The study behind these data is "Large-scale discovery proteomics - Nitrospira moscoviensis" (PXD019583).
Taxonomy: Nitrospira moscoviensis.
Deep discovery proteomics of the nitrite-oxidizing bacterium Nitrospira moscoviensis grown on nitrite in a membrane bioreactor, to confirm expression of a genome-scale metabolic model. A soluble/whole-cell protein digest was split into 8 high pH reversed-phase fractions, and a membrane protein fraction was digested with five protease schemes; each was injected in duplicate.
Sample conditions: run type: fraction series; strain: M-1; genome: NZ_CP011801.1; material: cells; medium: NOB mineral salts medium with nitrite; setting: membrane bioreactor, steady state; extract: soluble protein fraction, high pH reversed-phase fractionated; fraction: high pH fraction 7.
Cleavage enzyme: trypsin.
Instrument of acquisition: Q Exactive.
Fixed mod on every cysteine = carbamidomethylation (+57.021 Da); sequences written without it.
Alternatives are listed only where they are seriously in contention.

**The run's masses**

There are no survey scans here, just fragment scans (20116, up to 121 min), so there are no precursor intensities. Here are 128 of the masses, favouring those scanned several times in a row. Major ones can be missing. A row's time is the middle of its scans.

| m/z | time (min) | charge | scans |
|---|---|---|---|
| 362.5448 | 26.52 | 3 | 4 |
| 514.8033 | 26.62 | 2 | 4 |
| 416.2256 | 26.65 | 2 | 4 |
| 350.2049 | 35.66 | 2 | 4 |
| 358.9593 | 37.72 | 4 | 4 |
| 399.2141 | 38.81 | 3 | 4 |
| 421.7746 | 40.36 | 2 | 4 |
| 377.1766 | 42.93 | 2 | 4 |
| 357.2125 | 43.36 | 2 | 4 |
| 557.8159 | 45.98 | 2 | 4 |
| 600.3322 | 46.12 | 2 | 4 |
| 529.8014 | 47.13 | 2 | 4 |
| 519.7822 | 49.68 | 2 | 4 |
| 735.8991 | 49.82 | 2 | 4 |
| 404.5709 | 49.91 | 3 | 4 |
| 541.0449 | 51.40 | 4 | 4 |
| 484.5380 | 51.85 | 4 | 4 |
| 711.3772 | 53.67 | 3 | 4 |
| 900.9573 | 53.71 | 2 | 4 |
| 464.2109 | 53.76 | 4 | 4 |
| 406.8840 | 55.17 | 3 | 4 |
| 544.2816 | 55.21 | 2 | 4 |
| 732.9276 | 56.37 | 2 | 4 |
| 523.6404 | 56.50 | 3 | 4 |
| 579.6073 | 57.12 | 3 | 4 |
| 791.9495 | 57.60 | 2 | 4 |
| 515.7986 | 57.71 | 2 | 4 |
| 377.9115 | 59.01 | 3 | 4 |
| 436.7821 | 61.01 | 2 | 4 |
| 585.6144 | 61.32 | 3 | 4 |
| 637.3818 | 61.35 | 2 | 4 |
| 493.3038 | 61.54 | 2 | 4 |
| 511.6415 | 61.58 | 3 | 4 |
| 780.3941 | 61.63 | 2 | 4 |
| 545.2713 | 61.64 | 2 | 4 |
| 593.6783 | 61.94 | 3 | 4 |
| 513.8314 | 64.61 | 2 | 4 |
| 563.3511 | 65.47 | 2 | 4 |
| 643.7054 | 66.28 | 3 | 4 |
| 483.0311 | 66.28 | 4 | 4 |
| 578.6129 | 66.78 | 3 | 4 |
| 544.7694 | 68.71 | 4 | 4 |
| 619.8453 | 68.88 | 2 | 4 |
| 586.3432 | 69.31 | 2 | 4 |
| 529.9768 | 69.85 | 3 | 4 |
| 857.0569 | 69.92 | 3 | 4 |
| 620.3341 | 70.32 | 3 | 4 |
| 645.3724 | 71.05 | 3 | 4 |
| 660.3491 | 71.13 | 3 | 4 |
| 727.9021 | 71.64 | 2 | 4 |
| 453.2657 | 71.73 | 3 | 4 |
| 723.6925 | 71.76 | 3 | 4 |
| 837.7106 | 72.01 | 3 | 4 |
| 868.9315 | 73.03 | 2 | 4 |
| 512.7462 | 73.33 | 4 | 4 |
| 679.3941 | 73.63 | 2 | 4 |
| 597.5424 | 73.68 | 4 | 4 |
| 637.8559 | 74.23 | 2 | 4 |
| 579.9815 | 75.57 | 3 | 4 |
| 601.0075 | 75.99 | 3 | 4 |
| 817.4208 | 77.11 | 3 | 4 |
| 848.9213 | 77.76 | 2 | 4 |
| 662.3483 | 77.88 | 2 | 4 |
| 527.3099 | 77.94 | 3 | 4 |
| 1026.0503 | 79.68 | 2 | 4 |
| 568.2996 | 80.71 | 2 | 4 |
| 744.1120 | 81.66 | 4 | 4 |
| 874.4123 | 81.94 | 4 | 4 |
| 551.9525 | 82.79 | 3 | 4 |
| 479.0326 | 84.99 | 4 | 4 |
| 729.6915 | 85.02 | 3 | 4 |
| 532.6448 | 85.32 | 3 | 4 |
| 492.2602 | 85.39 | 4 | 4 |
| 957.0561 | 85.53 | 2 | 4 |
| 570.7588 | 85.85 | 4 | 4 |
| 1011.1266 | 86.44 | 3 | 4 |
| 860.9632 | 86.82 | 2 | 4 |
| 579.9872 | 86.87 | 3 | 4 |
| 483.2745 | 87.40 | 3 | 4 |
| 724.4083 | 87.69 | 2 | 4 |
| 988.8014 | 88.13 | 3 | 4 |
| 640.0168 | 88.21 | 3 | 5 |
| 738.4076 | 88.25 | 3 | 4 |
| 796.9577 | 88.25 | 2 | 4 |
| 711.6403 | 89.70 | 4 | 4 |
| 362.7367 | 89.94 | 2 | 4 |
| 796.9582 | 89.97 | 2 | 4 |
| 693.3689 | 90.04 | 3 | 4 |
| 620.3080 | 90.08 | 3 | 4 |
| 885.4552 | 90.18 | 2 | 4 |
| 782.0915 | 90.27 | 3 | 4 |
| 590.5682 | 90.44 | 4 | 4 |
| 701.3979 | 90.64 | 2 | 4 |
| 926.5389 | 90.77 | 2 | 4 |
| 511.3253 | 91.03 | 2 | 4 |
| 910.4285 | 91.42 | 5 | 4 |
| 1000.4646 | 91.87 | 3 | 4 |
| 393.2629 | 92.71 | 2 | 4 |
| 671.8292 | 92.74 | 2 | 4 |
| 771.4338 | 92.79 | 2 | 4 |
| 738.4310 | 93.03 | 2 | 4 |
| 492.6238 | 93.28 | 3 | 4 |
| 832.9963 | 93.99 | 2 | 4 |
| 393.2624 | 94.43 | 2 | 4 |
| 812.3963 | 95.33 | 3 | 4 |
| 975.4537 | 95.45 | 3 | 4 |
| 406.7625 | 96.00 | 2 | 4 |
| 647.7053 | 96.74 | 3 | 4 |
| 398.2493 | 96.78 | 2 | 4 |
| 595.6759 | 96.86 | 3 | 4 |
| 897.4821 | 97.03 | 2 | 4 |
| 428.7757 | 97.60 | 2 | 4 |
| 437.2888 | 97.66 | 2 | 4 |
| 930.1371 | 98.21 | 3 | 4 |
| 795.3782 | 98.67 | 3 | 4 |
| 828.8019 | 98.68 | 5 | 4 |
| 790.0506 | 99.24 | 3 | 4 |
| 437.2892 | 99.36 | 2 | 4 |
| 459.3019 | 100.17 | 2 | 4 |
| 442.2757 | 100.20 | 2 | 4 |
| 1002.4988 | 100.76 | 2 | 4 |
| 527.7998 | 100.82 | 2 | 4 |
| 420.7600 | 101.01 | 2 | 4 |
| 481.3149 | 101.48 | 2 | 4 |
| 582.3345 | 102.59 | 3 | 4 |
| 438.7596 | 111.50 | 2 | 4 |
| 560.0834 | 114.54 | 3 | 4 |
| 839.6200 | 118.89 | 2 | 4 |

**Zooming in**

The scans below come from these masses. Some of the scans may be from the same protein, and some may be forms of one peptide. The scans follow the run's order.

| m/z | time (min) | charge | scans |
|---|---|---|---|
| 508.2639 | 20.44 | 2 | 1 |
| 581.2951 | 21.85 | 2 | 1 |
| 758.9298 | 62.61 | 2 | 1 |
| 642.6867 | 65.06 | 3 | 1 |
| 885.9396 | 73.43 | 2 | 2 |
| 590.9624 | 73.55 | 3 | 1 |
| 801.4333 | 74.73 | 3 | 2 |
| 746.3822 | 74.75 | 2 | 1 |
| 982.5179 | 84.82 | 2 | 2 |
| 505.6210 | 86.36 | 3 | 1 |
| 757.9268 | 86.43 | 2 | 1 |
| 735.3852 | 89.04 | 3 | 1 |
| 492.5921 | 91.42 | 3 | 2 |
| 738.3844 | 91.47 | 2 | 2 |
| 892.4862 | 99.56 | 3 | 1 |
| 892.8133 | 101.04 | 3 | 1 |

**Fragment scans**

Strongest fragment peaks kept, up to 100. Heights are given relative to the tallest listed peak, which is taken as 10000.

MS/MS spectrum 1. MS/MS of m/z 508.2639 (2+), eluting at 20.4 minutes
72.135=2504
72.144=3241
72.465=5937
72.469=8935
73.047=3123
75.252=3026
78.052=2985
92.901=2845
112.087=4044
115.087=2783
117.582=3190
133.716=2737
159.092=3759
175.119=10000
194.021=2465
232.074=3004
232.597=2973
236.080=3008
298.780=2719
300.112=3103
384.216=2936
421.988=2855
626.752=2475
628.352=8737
Annotated peaks: 175.119: y1 +R, 628.352: y5, 232.074: b2 +AC, 384.216: y6-NH3++, 112.087: R-NH3 immonium, 159.092: W immonium
Suggested sequence: ACRPVWAR - 90%
From: NADPH-dependent 7-cyano-7-deazaguanine reductase (queF, A0A0K2G922)

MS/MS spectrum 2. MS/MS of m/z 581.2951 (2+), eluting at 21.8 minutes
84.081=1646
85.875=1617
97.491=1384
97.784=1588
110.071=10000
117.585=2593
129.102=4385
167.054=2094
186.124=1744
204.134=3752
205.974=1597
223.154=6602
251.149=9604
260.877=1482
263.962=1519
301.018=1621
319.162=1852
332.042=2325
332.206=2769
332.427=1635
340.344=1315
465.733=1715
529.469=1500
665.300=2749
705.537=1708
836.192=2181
Annotated peaks: 204.134: y2 +GK, 319.162: y3 +D, 665.300: y7, 251.149: b2 +HL, 129.102: y1-H2O, 186.124: y2-H2O, 332.206: b3-H2O, 223.154: a2, 84.081: K-NH3 immonium, 110.071: H immonium
Suggested sequence: HLVFSSTADGK - 90%
From: Protein TolB (tolB, A0A0K2GGW8)

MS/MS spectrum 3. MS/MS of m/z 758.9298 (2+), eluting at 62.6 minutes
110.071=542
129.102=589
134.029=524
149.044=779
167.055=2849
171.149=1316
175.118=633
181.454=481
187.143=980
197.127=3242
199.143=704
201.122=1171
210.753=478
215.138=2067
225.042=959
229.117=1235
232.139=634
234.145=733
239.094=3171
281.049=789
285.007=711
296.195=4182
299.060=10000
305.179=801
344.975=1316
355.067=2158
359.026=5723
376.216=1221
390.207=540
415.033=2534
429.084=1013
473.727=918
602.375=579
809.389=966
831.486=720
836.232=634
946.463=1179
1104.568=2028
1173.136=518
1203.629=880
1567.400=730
Annotated peaks: 234.145: y2 +SK, 305.179: y3 +A, 376.216: y4 +A, 602.375: y6 +LL, 831.486: y8 +TQ, 1104.568: y11 +SAD, 1203.629: y12 +V, 215.138: b2 +LT, 129.102: y1-H2O, 197.127: b2-H2O, 296.195: b3-H2O, 187.143: a2
Suggested sequence: LTVVSADTQLLAASK - 99%
From: PIN domain-containing protein (NITMOv2_3173, A0A0K2GG26)

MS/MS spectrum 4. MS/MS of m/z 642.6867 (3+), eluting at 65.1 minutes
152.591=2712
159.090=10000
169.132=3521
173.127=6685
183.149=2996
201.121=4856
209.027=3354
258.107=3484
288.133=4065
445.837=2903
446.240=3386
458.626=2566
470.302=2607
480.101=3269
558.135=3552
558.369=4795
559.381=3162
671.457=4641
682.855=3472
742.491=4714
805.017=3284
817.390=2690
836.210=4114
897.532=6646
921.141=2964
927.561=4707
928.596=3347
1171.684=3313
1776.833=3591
Annotated peaks: 558.369: y5, 671.457: y6 +I, 742.491: y7 +A, 927.561: y9 +GQ, 201.121: b2 +VT, 470.302: y4-NH3, 173.127: a2, 159.090: W immonium
Suggested sequence: VTWEQIGGQGQAIAAIRK - 90%
From: Putative ATPase, AAA family (NITMOv2_0800, A0A0K2G8G9)

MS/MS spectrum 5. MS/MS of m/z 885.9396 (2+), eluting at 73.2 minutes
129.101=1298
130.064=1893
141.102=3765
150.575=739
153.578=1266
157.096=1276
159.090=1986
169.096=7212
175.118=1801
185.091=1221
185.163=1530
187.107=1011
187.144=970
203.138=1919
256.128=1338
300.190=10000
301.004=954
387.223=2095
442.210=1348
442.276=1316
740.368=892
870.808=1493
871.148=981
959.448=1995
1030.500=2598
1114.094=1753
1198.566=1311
Annotated peaks: 203.138: y2 +AL, 300.190: y3 +P, 387.223: y4 +S, 959.448: b9, 1030.500: b10 +A, 1198.566: b12 +PA, 740.368: b7-H2O, 187.144: a2, 141.102: int AP-CO, 157.096: int SP-CO, 169.096: int AP, 185.091: int SP, 256.128: int SAP, 442.210: int PAWS, 159.090: W immonium
Suggested sequence: ITFTGTHNSAPAWSPAL - 90%
From: Protein TolB (tolB, A0A0K2GGW8)

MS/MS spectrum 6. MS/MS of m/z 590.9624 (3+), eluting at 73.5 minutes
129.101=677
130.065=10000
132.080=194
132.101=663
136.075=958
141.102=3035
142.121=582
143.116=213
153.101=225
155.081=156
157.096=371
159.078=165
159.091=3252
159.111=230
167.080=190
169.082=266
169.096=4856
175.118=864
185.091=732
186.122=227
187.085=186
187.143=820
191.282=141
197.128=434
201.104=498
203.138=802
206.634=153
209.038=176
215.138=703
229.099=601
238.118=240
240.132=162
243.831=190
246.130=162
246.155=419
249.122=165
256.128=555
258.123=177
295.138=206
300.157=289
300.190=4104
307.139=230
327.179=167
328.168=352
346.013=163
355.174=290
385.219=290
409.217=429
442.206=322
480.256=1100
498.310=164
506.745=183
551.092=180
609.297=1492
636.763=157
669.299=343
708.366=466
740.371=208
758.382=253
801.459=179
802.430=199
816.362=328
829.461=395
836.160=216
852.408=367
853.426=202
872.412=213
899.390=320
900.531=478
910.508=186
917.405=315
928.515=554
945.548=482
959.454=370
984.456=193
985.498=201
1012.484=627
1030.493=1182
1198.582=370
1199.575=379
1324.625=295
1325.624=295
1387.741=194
The same neutral mass as scan 5, at another charge and at about the same time. Shared peaks include scan 5's b9, b10, b12, y2 and y3.
Annotated peaks: 132.101: y1 +L, 203.138: y2 +A, 300.190: y3 +P, 215.138: b2 +IT, 758.382: b7, 872.412: b8 +N, 959.454: b9 +S, 1030.493: b10 +A, 1198.582: b12 +PA, 197.128: b2-H2O, 740.371: b7-H2O, 1012.484: b10-H2O, 506.745: b10-H2O++, 187.143: a2, 238.118: int SAP-H2O, 240.132: int APA, 256.128: int SAP, 355.174: int PAW, 442.206: int PAWS, 159.091: W immonium
Suggested sequence: ITFTGTHNSAPAWSPAL - 99%
From: Protein TolB (tolB, A0A0K2GGW8)
Probable second peptide in the scan: LDRLPSFVKPMVQGSVEAYAR/4 at m/z 591.57, with 175.118: y1, 246.155: y2, 385.219: b3, 409.217: y3, 480.256: y4, 609.297: y5, 708.366: y6, 928.515: b8

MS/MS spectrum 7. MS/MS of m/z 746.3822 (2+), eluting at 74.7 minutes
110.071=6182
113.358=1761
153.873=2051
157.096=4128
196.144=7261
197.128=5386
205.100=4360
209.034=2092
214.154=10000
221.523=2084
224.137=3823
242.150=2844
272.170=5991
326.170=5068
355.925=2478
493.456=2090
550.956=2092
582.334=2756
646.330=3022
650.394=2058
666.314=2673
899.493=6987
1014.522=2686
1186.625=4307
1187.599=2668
Annotated peaks: 272.170: y2 +PR, 646.330: y5 +NLM(+15.99), 242.150: b2 +QL, 582.334: y5-CH4SO, 1186.625: y11-CH4SO, 224.137: b2-H2O, 326.170: b3-NH3, 214.154: a2
Suggested sequence: QLTADGFLNLM(+15.99)PR - 90%
From: Protein TolB (tolB, A0A0K2GGW8)

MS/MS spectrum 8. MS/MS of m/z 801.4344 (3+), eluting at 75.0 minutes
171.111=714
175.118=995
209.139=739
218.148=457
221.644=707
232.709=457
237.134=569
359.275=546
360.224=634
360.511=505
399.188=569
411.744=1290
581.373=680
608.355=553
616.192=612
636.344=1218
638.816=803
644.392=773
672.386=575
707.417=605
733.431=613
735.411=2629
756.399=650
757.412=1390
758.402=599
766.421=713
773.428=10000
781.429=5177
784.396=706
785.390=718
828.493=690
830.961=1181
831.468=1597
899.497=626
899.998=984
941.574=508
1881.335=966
Annotated peaks: 218.148: y2 +AK, 360.224: y4 +AA, 828.493: y9, 941.574: y10 +L, 636.344: b6, 735.411: b7 +V, 707.417: a7
Suggested sequence: VLSHAQVPTN(+0.98)DGGLALGQAVIAAAK - 70% / VLSHAQVPTNDGGLALGQAVIAAAK via the M+1 peak - 15%
From: Carbamoyltransferase (hypF, A0A088NA18)

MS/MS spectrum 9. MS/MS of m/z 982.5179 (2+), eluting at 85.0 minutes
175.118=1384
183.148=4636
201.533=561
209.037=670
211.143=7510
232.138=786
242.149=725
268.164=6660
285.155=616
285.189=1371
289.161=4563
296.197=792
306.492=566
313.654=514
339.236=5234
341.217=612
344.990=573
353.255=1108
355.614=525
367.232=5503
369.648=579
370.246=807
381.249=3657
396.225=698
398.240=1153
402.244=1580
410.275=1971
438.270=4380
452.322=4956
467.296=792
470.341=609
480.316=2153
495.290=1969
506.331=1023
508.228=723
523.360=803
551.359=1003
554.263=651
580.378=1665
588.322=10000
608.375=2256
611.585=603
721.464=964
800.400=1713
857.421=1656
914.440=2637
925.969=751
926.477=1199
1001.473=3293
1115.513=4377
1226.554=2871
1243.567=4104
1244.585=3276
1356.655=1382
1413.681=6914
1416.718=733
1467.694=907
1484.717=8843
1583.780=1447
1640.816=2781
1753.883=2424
Annotated peaks: 175.118: y1 +R, 232.138: y2 +G, 289.161: y3 +G, 402.244: y4 +L, 588.322: y5 +W, 800.400: y7 +PD, 857.421: y8 +G, 914.440: y9 +G, 1001.473: y10 +S, 1115.513: y11 +N, 1243.567: y12 +Q, 1356.655: y13 +I, 1413.681: y14 +G, 1484.717: y15 +A, 1583.780: y16 +V, 1640.816: y17 +G, 1753.883: y18 +L, 925.969: y19++ +P, 211.143: b2 +IP, 381.249: b4 +LG, 480.316: b5 +V, 551.359: b6 +A, 608.375: b7 +G, 721.464: b8 +I, 1226.554: y12-NH3, 1467.694: y15-NH3, 183.148: a2, 353.255: a4, 452.322: a5, 523.360: a6, 580.378: a7, 242.149: int IQ, 268.164: int PLG, 285.155: int GVAG, 341.217: int LGVA, 367.232: int PLGV, 438.270: int PLGVA, 495.290: int PLGVAG, 926.477: y19++ isotope
Suggested sequence: IPLGVAGIQNSGGPDWLGGR - 99%
From: Protein TolB (tolB, A0A0K2GGW8)

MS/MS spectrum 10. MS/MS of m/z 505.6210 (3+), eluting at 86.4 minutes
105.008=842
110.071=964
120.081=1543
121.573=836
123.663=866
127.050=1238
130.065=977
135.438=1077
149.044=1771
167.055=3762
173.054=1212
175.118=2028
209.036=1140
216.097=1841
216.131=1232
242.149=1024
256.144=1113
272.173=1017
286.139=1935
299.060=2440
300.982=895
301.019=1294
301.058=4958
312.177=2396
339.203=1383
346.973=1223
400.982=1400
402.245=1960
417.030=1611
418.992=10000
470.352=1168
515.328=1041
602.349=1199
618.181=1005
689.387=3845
Annotated peaks: 175.118: y1 +R, 402.245: y3 +VQ, 515.328: y4 +I, 689.387: y6 +SS, 173.054: b2 +GD, 286.139: b3 +L
Suggested sequence: GDLVSGAILSSIVQR - 90%
From: Putative ATPase, AAA family (NITMOv2_0800, A0A0K2G8G9)

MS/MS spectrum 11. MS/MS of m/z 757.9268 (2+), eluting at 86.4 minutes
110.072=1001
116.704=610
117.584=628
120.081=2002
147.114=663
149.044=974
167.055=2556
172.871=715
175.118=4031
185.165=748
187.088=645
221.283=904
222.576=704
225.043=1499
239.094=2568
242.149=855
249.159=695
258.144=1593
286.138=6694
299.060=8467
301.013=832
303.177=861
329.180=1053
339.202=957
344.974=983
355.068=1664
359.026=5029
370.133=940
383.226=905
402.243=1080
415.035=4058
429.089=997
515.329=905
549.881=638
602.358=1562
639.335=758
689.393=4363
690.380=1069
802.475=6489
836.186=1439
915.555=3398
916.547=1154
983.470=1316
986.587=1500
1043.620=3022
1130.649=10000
The same neutral mass as scan 10, at another charge and at about the same time. Shared peaks include that scan's b3, y1, y3, y4 and y6.
Annotated peaks: 175.118: y1 +R, 303.177: y2 +Q, 402.243: y3 +V, 515.329: y4 +I, 602.358: y5 +S, 689.393: y6 +S, 802.475: y7 +L, 915.555: y8 +I, 986.587: y9 +A, 1043.620: y10 +G, 1130.649: y11 +S, 286.138: b3 +GDL, 258.144: a3, 242.149: int GAI, 329.180: int SGAI
Suggested sequence: GDLVSGAILSSIVQR - 99%
From: Putative ATPase, AAA family (NITMOv2_0800, A0A0K2G8G9)

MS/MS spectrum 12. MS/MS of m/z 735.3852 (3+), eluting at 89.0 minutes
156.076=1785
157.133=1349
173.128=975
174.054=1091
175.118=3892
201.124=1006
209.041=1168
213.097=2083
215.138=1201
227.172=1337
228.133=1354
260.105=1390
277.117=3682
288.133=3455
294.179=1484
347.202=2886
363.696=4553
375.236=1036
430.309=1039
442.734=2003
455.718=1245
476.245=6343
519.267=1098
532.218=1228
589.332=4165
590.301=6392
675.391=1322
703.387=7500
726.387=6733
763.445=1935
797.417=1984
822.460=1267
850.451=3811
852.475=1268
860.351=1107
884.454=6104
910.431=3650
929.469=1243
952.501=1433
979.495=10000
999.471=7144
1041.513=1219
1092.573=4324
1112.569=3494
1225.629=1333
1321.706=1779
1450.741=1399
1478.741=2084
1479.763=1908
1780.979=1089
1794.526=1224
Annotated peaks: 175.118: y1 +R, 347.202: y3 +AT, 476.245: y4 +E, 589.332: y5 +I, 726.387: y6 +H, 363.696: y6++, 797.417: y7 +A, 884.454: y8 +S, 442.734: y8++, 999.471: y9 +D, 1112.569: y10 +L, 1225.629: y11 +L, 519.267: b4, 590.301: b5 +A, 703.387: b6 +L, 850.451: b7 +F, 979.495: b8 +E, 1092.573: b9 +L, 1478.741: b13, 929.469: b16++ +HIE, 675.391: a6, 822.460: a7, 227.172: int LL, 277.117: int FE
Suggested sequence: RYAQALFELLDSAHIEATR - 99%
From: ATP synthase subunit delta (atpH, A0A0K2G789)

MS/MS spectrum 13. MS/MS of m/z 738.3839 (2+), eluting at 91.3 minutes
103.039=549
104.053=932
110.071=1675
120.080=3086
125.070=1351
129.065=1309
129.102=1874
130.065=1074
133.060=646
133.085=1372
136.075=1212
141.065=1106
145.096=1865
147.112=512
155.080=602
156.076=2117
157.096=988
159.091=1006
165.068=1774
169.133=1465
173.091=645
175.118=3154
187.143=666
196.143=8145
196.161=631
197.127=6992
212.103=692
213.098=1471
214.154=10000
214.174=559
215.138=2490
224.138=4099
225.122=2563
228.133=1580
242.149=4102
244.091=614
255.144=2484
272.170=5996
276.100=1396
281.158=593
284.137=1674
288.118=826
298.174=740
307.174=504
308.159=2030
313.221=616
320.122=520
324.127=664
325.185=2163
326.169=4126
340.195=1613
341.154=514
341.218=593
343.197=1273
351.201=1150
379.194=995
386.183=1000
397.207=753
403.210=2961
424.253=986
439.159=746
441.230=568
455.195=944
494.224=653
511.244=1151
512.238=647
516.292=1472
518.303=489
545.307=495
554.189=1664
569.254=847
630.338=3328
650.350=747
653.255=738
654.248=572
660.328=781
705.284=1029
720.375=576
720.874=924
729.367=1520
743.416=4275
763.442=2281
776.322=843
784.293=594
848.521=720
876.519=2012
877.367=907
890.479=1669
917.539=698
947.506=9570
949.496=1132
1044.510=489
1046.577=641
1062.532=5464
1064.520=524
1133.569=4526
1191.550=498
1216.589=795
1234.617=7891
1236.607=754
Compared with scan 7, this peptide measures about 16.00 Da lighter. The peaks in common include that scan's b2 and y2. Moved by the same mass: that scan's y5 to 630.338.
Annotated peaks: 175.118: y1 +R, 272.170: y2 +P, 403.210: y3 +M, 516.292: y4 +L, 630.338: y5 +N, 743.416: y6 +L, 890.479: y7 +F, 947.506: y8 +G, 1062.532: y9 +D, 1133.569: y10 +A, 1234.617: y11 +T, 242.149: b2 +QL, 343.197: b3 +T, 255.144: y2-NH3, 386.183: y3-NH3, 224.138: b2-H2O, 225.122: b2-NH3, 325.185: b3-H2O, 326.169: b3-NH3, 397.207: b4-NH3, 511.244: b5-H2O, 569.254: b6-NH3, 214.154: a2, 145.096: int TA-CO, 155.080: int TA-H2O, 173.091: int TA, 187.143: int LT-CO, 197.127: int LT-H2O, 215.138: int LT, 228.133: int LN, 244.091: int ADG, 288.118: int TAD, 320.122: int DGF, 341.218: int LNL, 104.053: M immonium, 120.080: F immonium
Suggested sequence: QLTADGFLNLMPR - 99%
From: Protein TolB (tolB, A0A0K2GGW8)

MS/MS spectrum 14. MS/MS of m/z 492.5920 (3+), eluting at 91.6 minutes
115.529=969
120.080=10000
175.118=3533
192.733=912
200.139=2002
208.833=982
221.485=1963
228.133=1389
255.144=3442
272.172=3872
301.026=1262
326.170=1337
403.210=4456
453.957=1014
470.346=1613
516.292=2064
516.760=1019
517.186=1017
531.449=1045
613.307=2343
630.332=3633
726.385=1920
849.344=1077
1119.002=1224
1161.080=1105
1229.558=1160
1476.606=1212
Same neutral mass as scan 13, at another charge and at about the same time. Shared peaks include scan 13's y1, y2, y3, y4 and y5.
Annotated peaks: 175.118: y1 +R, 272.172: y2 +P, 403.210: y3 +M, 516.292: y4 +L, 630.332: y5 +N, 255.144: y2-NH3, 613.307: y5-NH3, 726.385: y6-NH3, 326.170: b3-NH3, 200.139: int LN-CO, 228.133: int LN, 120.080: F immonium
Suggested sequence: QLTADGFLNLMPR - 90%
From: Protein TolB (tolB, A0A0K2GGW8)

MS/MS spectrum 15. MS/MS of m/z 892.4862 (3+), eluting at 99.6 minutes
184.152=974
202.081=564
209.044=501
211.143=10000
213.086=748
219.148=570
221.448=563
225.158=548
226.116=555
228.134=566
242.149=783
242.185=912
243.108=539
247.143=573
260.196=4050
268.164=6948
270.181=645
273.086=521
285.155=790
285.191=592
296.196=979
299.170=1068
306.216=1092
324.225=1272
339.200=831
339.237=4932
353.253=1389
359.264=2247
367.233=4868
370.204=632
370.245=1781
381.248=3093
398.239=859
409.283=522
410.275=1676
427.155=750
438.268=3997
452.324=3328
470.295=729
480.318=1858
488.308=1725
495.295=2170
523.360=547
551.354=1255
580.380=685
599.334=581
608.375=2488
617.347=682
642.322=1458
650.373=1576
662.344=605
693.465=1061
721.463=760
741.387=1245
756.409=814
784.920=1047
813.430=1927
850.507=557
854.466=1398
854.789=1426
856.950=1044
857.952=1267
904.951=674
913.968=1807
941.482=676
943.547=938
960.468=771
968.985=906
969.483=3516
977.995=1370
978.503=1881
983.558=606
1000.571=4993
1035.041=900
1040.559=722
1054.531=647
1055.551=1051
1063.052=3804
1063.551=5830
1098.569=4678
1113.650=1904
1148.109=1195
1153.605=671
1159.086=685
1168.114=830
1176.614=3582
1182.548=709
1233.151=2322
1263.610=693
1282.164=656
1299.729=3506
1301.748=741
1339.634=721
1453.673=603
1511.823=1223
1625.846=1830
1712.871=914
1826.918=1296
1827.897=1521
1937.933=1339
Compared with scan 9, this peptide measures about 711.42 Da heavier. Recurring here: scan 9's b2, b4, b5, b6, b7 and b8. Moved by the same mass: scan 9's y2 to 943.547 (y8 here), y3 to 1000.571 (y9 here), y4 to 1113.650 (y10 here), y5 to 1299.729 (y11 here), y7 to 1511.823 (y13 here).
Annotated peaks: 260.196: y2 +LK, 359.264: y3 +V, 488.308: y4 +E, 617.347: y5 +E, 943.547: y8 +GRI, 1000.571: y9 +G, 1113.650: y10 +L, 1299.729: y11 +W, 650.373: y11++, 1511.823: y13 +PD, 756.409: y13++, 784.920: y14++ +G, 1625.846: y15 +G, 813.430: y15++, 1712.871: y16 +S, 856.950: y16++, 1826.918: y17 +N, 913.968: y17++, 977.995: y18++ +Q, 1063.052: y20++ +GI, 1098.569: y21++ +A, 1148.109: y22++ +V, 1176.614: y23++ +G, 1233.151: y24++ +L, 854.789: y25+++ +P, 211.143: b2 +IP, 324.225: b3 +L, 381.248: b4 +G, 480.318: b5 +V, 551.354: b6 +A, 608.375: b7 +G, 721.463: b8 +I, 1159.086: b23++, 242.185: y2-H2O, 470.295: y4-H2O, 599.334: y5-H2O, 983.558: y9-NH3, 904.951: y17-H2O++, 1937.933: y18-NH3, 968.985: y18-H2O++, 969.483: y18-NH3++, 1054.531: y20-NH3++, 1168.114: y23-NH3++, 306.216: b3-H2O, 353.253: a4, 452.324: a5, 523.360: a6, 580.380: a7, 693.465: a8, 202.081: int NS, 213.086: int PD, 228.134: int GVA, 242.149: int IQ, 243.108: int QN, 268.164: int PLG, 270.181: int LGV, 285.155: int GVAG, 299.170: int GIQ, 367.233: int PLGV, 370.204: int AGIQ, 438.268: int PLGVA, 978.503: y18++ isotope, 1063.551: y20++ isotope
Suggested sequence: IPLGVAGIQNSGGPDWLGGRIEEVLK - 99%
From: Protein TolB (tolB, A0A0K2GGW8)

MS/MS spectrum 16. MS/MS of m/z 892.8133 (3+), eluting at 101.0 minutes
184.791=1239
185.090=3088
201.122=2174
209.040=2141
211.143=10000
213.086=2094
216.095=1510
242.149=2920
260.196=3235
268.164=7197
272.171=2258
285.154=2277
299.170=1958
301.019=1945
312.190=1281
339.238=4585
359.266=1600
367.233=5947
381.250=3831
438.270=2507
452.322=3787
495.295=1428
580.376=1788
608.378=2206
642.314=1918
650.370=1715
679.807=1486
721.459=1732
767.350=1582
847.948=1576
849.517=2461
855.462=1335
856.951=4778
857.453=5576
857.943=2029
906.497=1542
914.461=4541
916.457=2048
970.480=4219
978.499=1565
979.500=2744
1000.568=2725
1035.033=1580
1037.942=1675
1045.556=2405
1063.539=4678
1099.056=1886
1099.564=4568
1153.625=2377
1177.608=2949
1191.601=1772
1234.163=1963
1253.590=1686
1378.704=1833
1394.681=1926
Compared with scan 15, this peptide measures about 0.98 Da heavier. The peaks in common include that scan's b4, b7, b8, y2, y3, y9, y11++ and y16++. Shifted by that mass, divided by the ion's charge: scan 15's y17++ to 914.461, y18++ to 978.499, y20++ to 1063.539, y21++ to 1099.056.
Annotated peaks: 260.196: y2 +LK, 359.266: y3 +V, 1000.568: y9, 650.370: y11++ +WL, 856.951: y16++, 914.461: y17++ +N(+0.98), 978.499: y18++ +Q, 1035.033: y19++ +I, 1063.539: y20++ +G, 1099.056: y21++ +A, 211.143: b2 +IP, 381.250: b4 +LG, 608.378: b7 +VAG, 721.459: b8 +I, 849.517: b9 +Q, 847.948: y16-H2O++, 580.376: a7, 242.149: int AGI, 268.164: int PLG, 285.154: int GVAG, 299.170: int GIQ, 367.233: int PLGV, 438.270: int PLGVA, 857.453: y16++ isotope, 1099.564: y21++ isotope
Suggested sequence: IPLGVAGIQN(+0.98)SGGPDWLGGRIEEVLK - 85% / another sequence or form - 15%
From: Protein TolB (tolB, A0A0K2GGW8)

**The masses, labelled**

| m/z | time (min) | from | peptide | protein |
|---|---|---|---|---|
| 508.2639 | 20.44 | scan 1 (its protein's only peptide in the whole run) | ACRPVWAR | queF (rests on one peptide) |
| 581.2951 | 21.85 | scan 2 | HLVFSSTADGK | tolB |
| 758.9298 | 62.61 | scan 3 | LTVVSADTQLLAASK | PIN domain-containing protein (A0A0K2GG26) |
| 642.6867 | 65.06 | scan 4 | VTWEQIGGQGQAIAAIRK | Putative ATPase, AAA family (A0A0K2G8G9) |
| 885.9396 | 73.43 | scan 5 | ITFTGTHNSAPAWSPAL | tolB |
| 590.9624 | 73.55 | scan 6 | ITFTGTHNSAPAWSPAL | tolB |
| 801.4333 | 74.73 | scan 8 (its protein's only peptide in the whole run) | VLSHAQVPTN(+0.98)DGGLALGQAVIAAAK (uncertain) | hypF (rests on one peptide) |
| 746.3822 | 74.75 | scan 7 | QLTADGFLNLM(+15.99)PR | tolB |
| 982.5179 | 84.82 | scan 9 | IPLGVAGIQNSGGPDWLGGR | tolB |
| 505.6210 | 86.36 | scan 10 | GDLVSGAILSSIVQR | Putative ATPase, AAA family (A0A0K2G8G9) |
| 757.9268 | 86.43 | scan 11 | GDLVSGAILSSIVQR | Putative ATPase, AAA family (A0A0K2G8G9) |
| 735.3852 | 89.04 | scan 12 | RYAQALFELLDSAHIEATR | atpH |
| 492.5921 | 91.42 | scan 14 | QLTADGFLNLMPR | tolB |
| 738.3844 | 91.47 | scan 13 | QLTADGFLNLMPR | tolB |
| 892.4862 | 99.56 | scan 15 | IPLGVAGIQNSGGPDWLGGRIEEVLK | tolB |
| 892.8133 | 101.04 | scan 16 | IPLGVAGIQN(+0.98)SGGPDWLGGRIEEVLK | tolB |

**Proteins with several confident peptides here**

- Scans 2, 5, 6, 7, 9, 13, 14, 15 and 16: 5 peptides of Protein TolB (tolB, A0A0K2GGW8). These scans cover residues 40-65, 203-215, 400-410 and 426-442 of its 442 residues.
- Scans 4, 10 and 11: 2 peptides of Putative ATPase, AAA family (NITMOv2_0800, A0A0K2G8G9). These scans cover residues 221-238 and 490-504 of its 582 residues.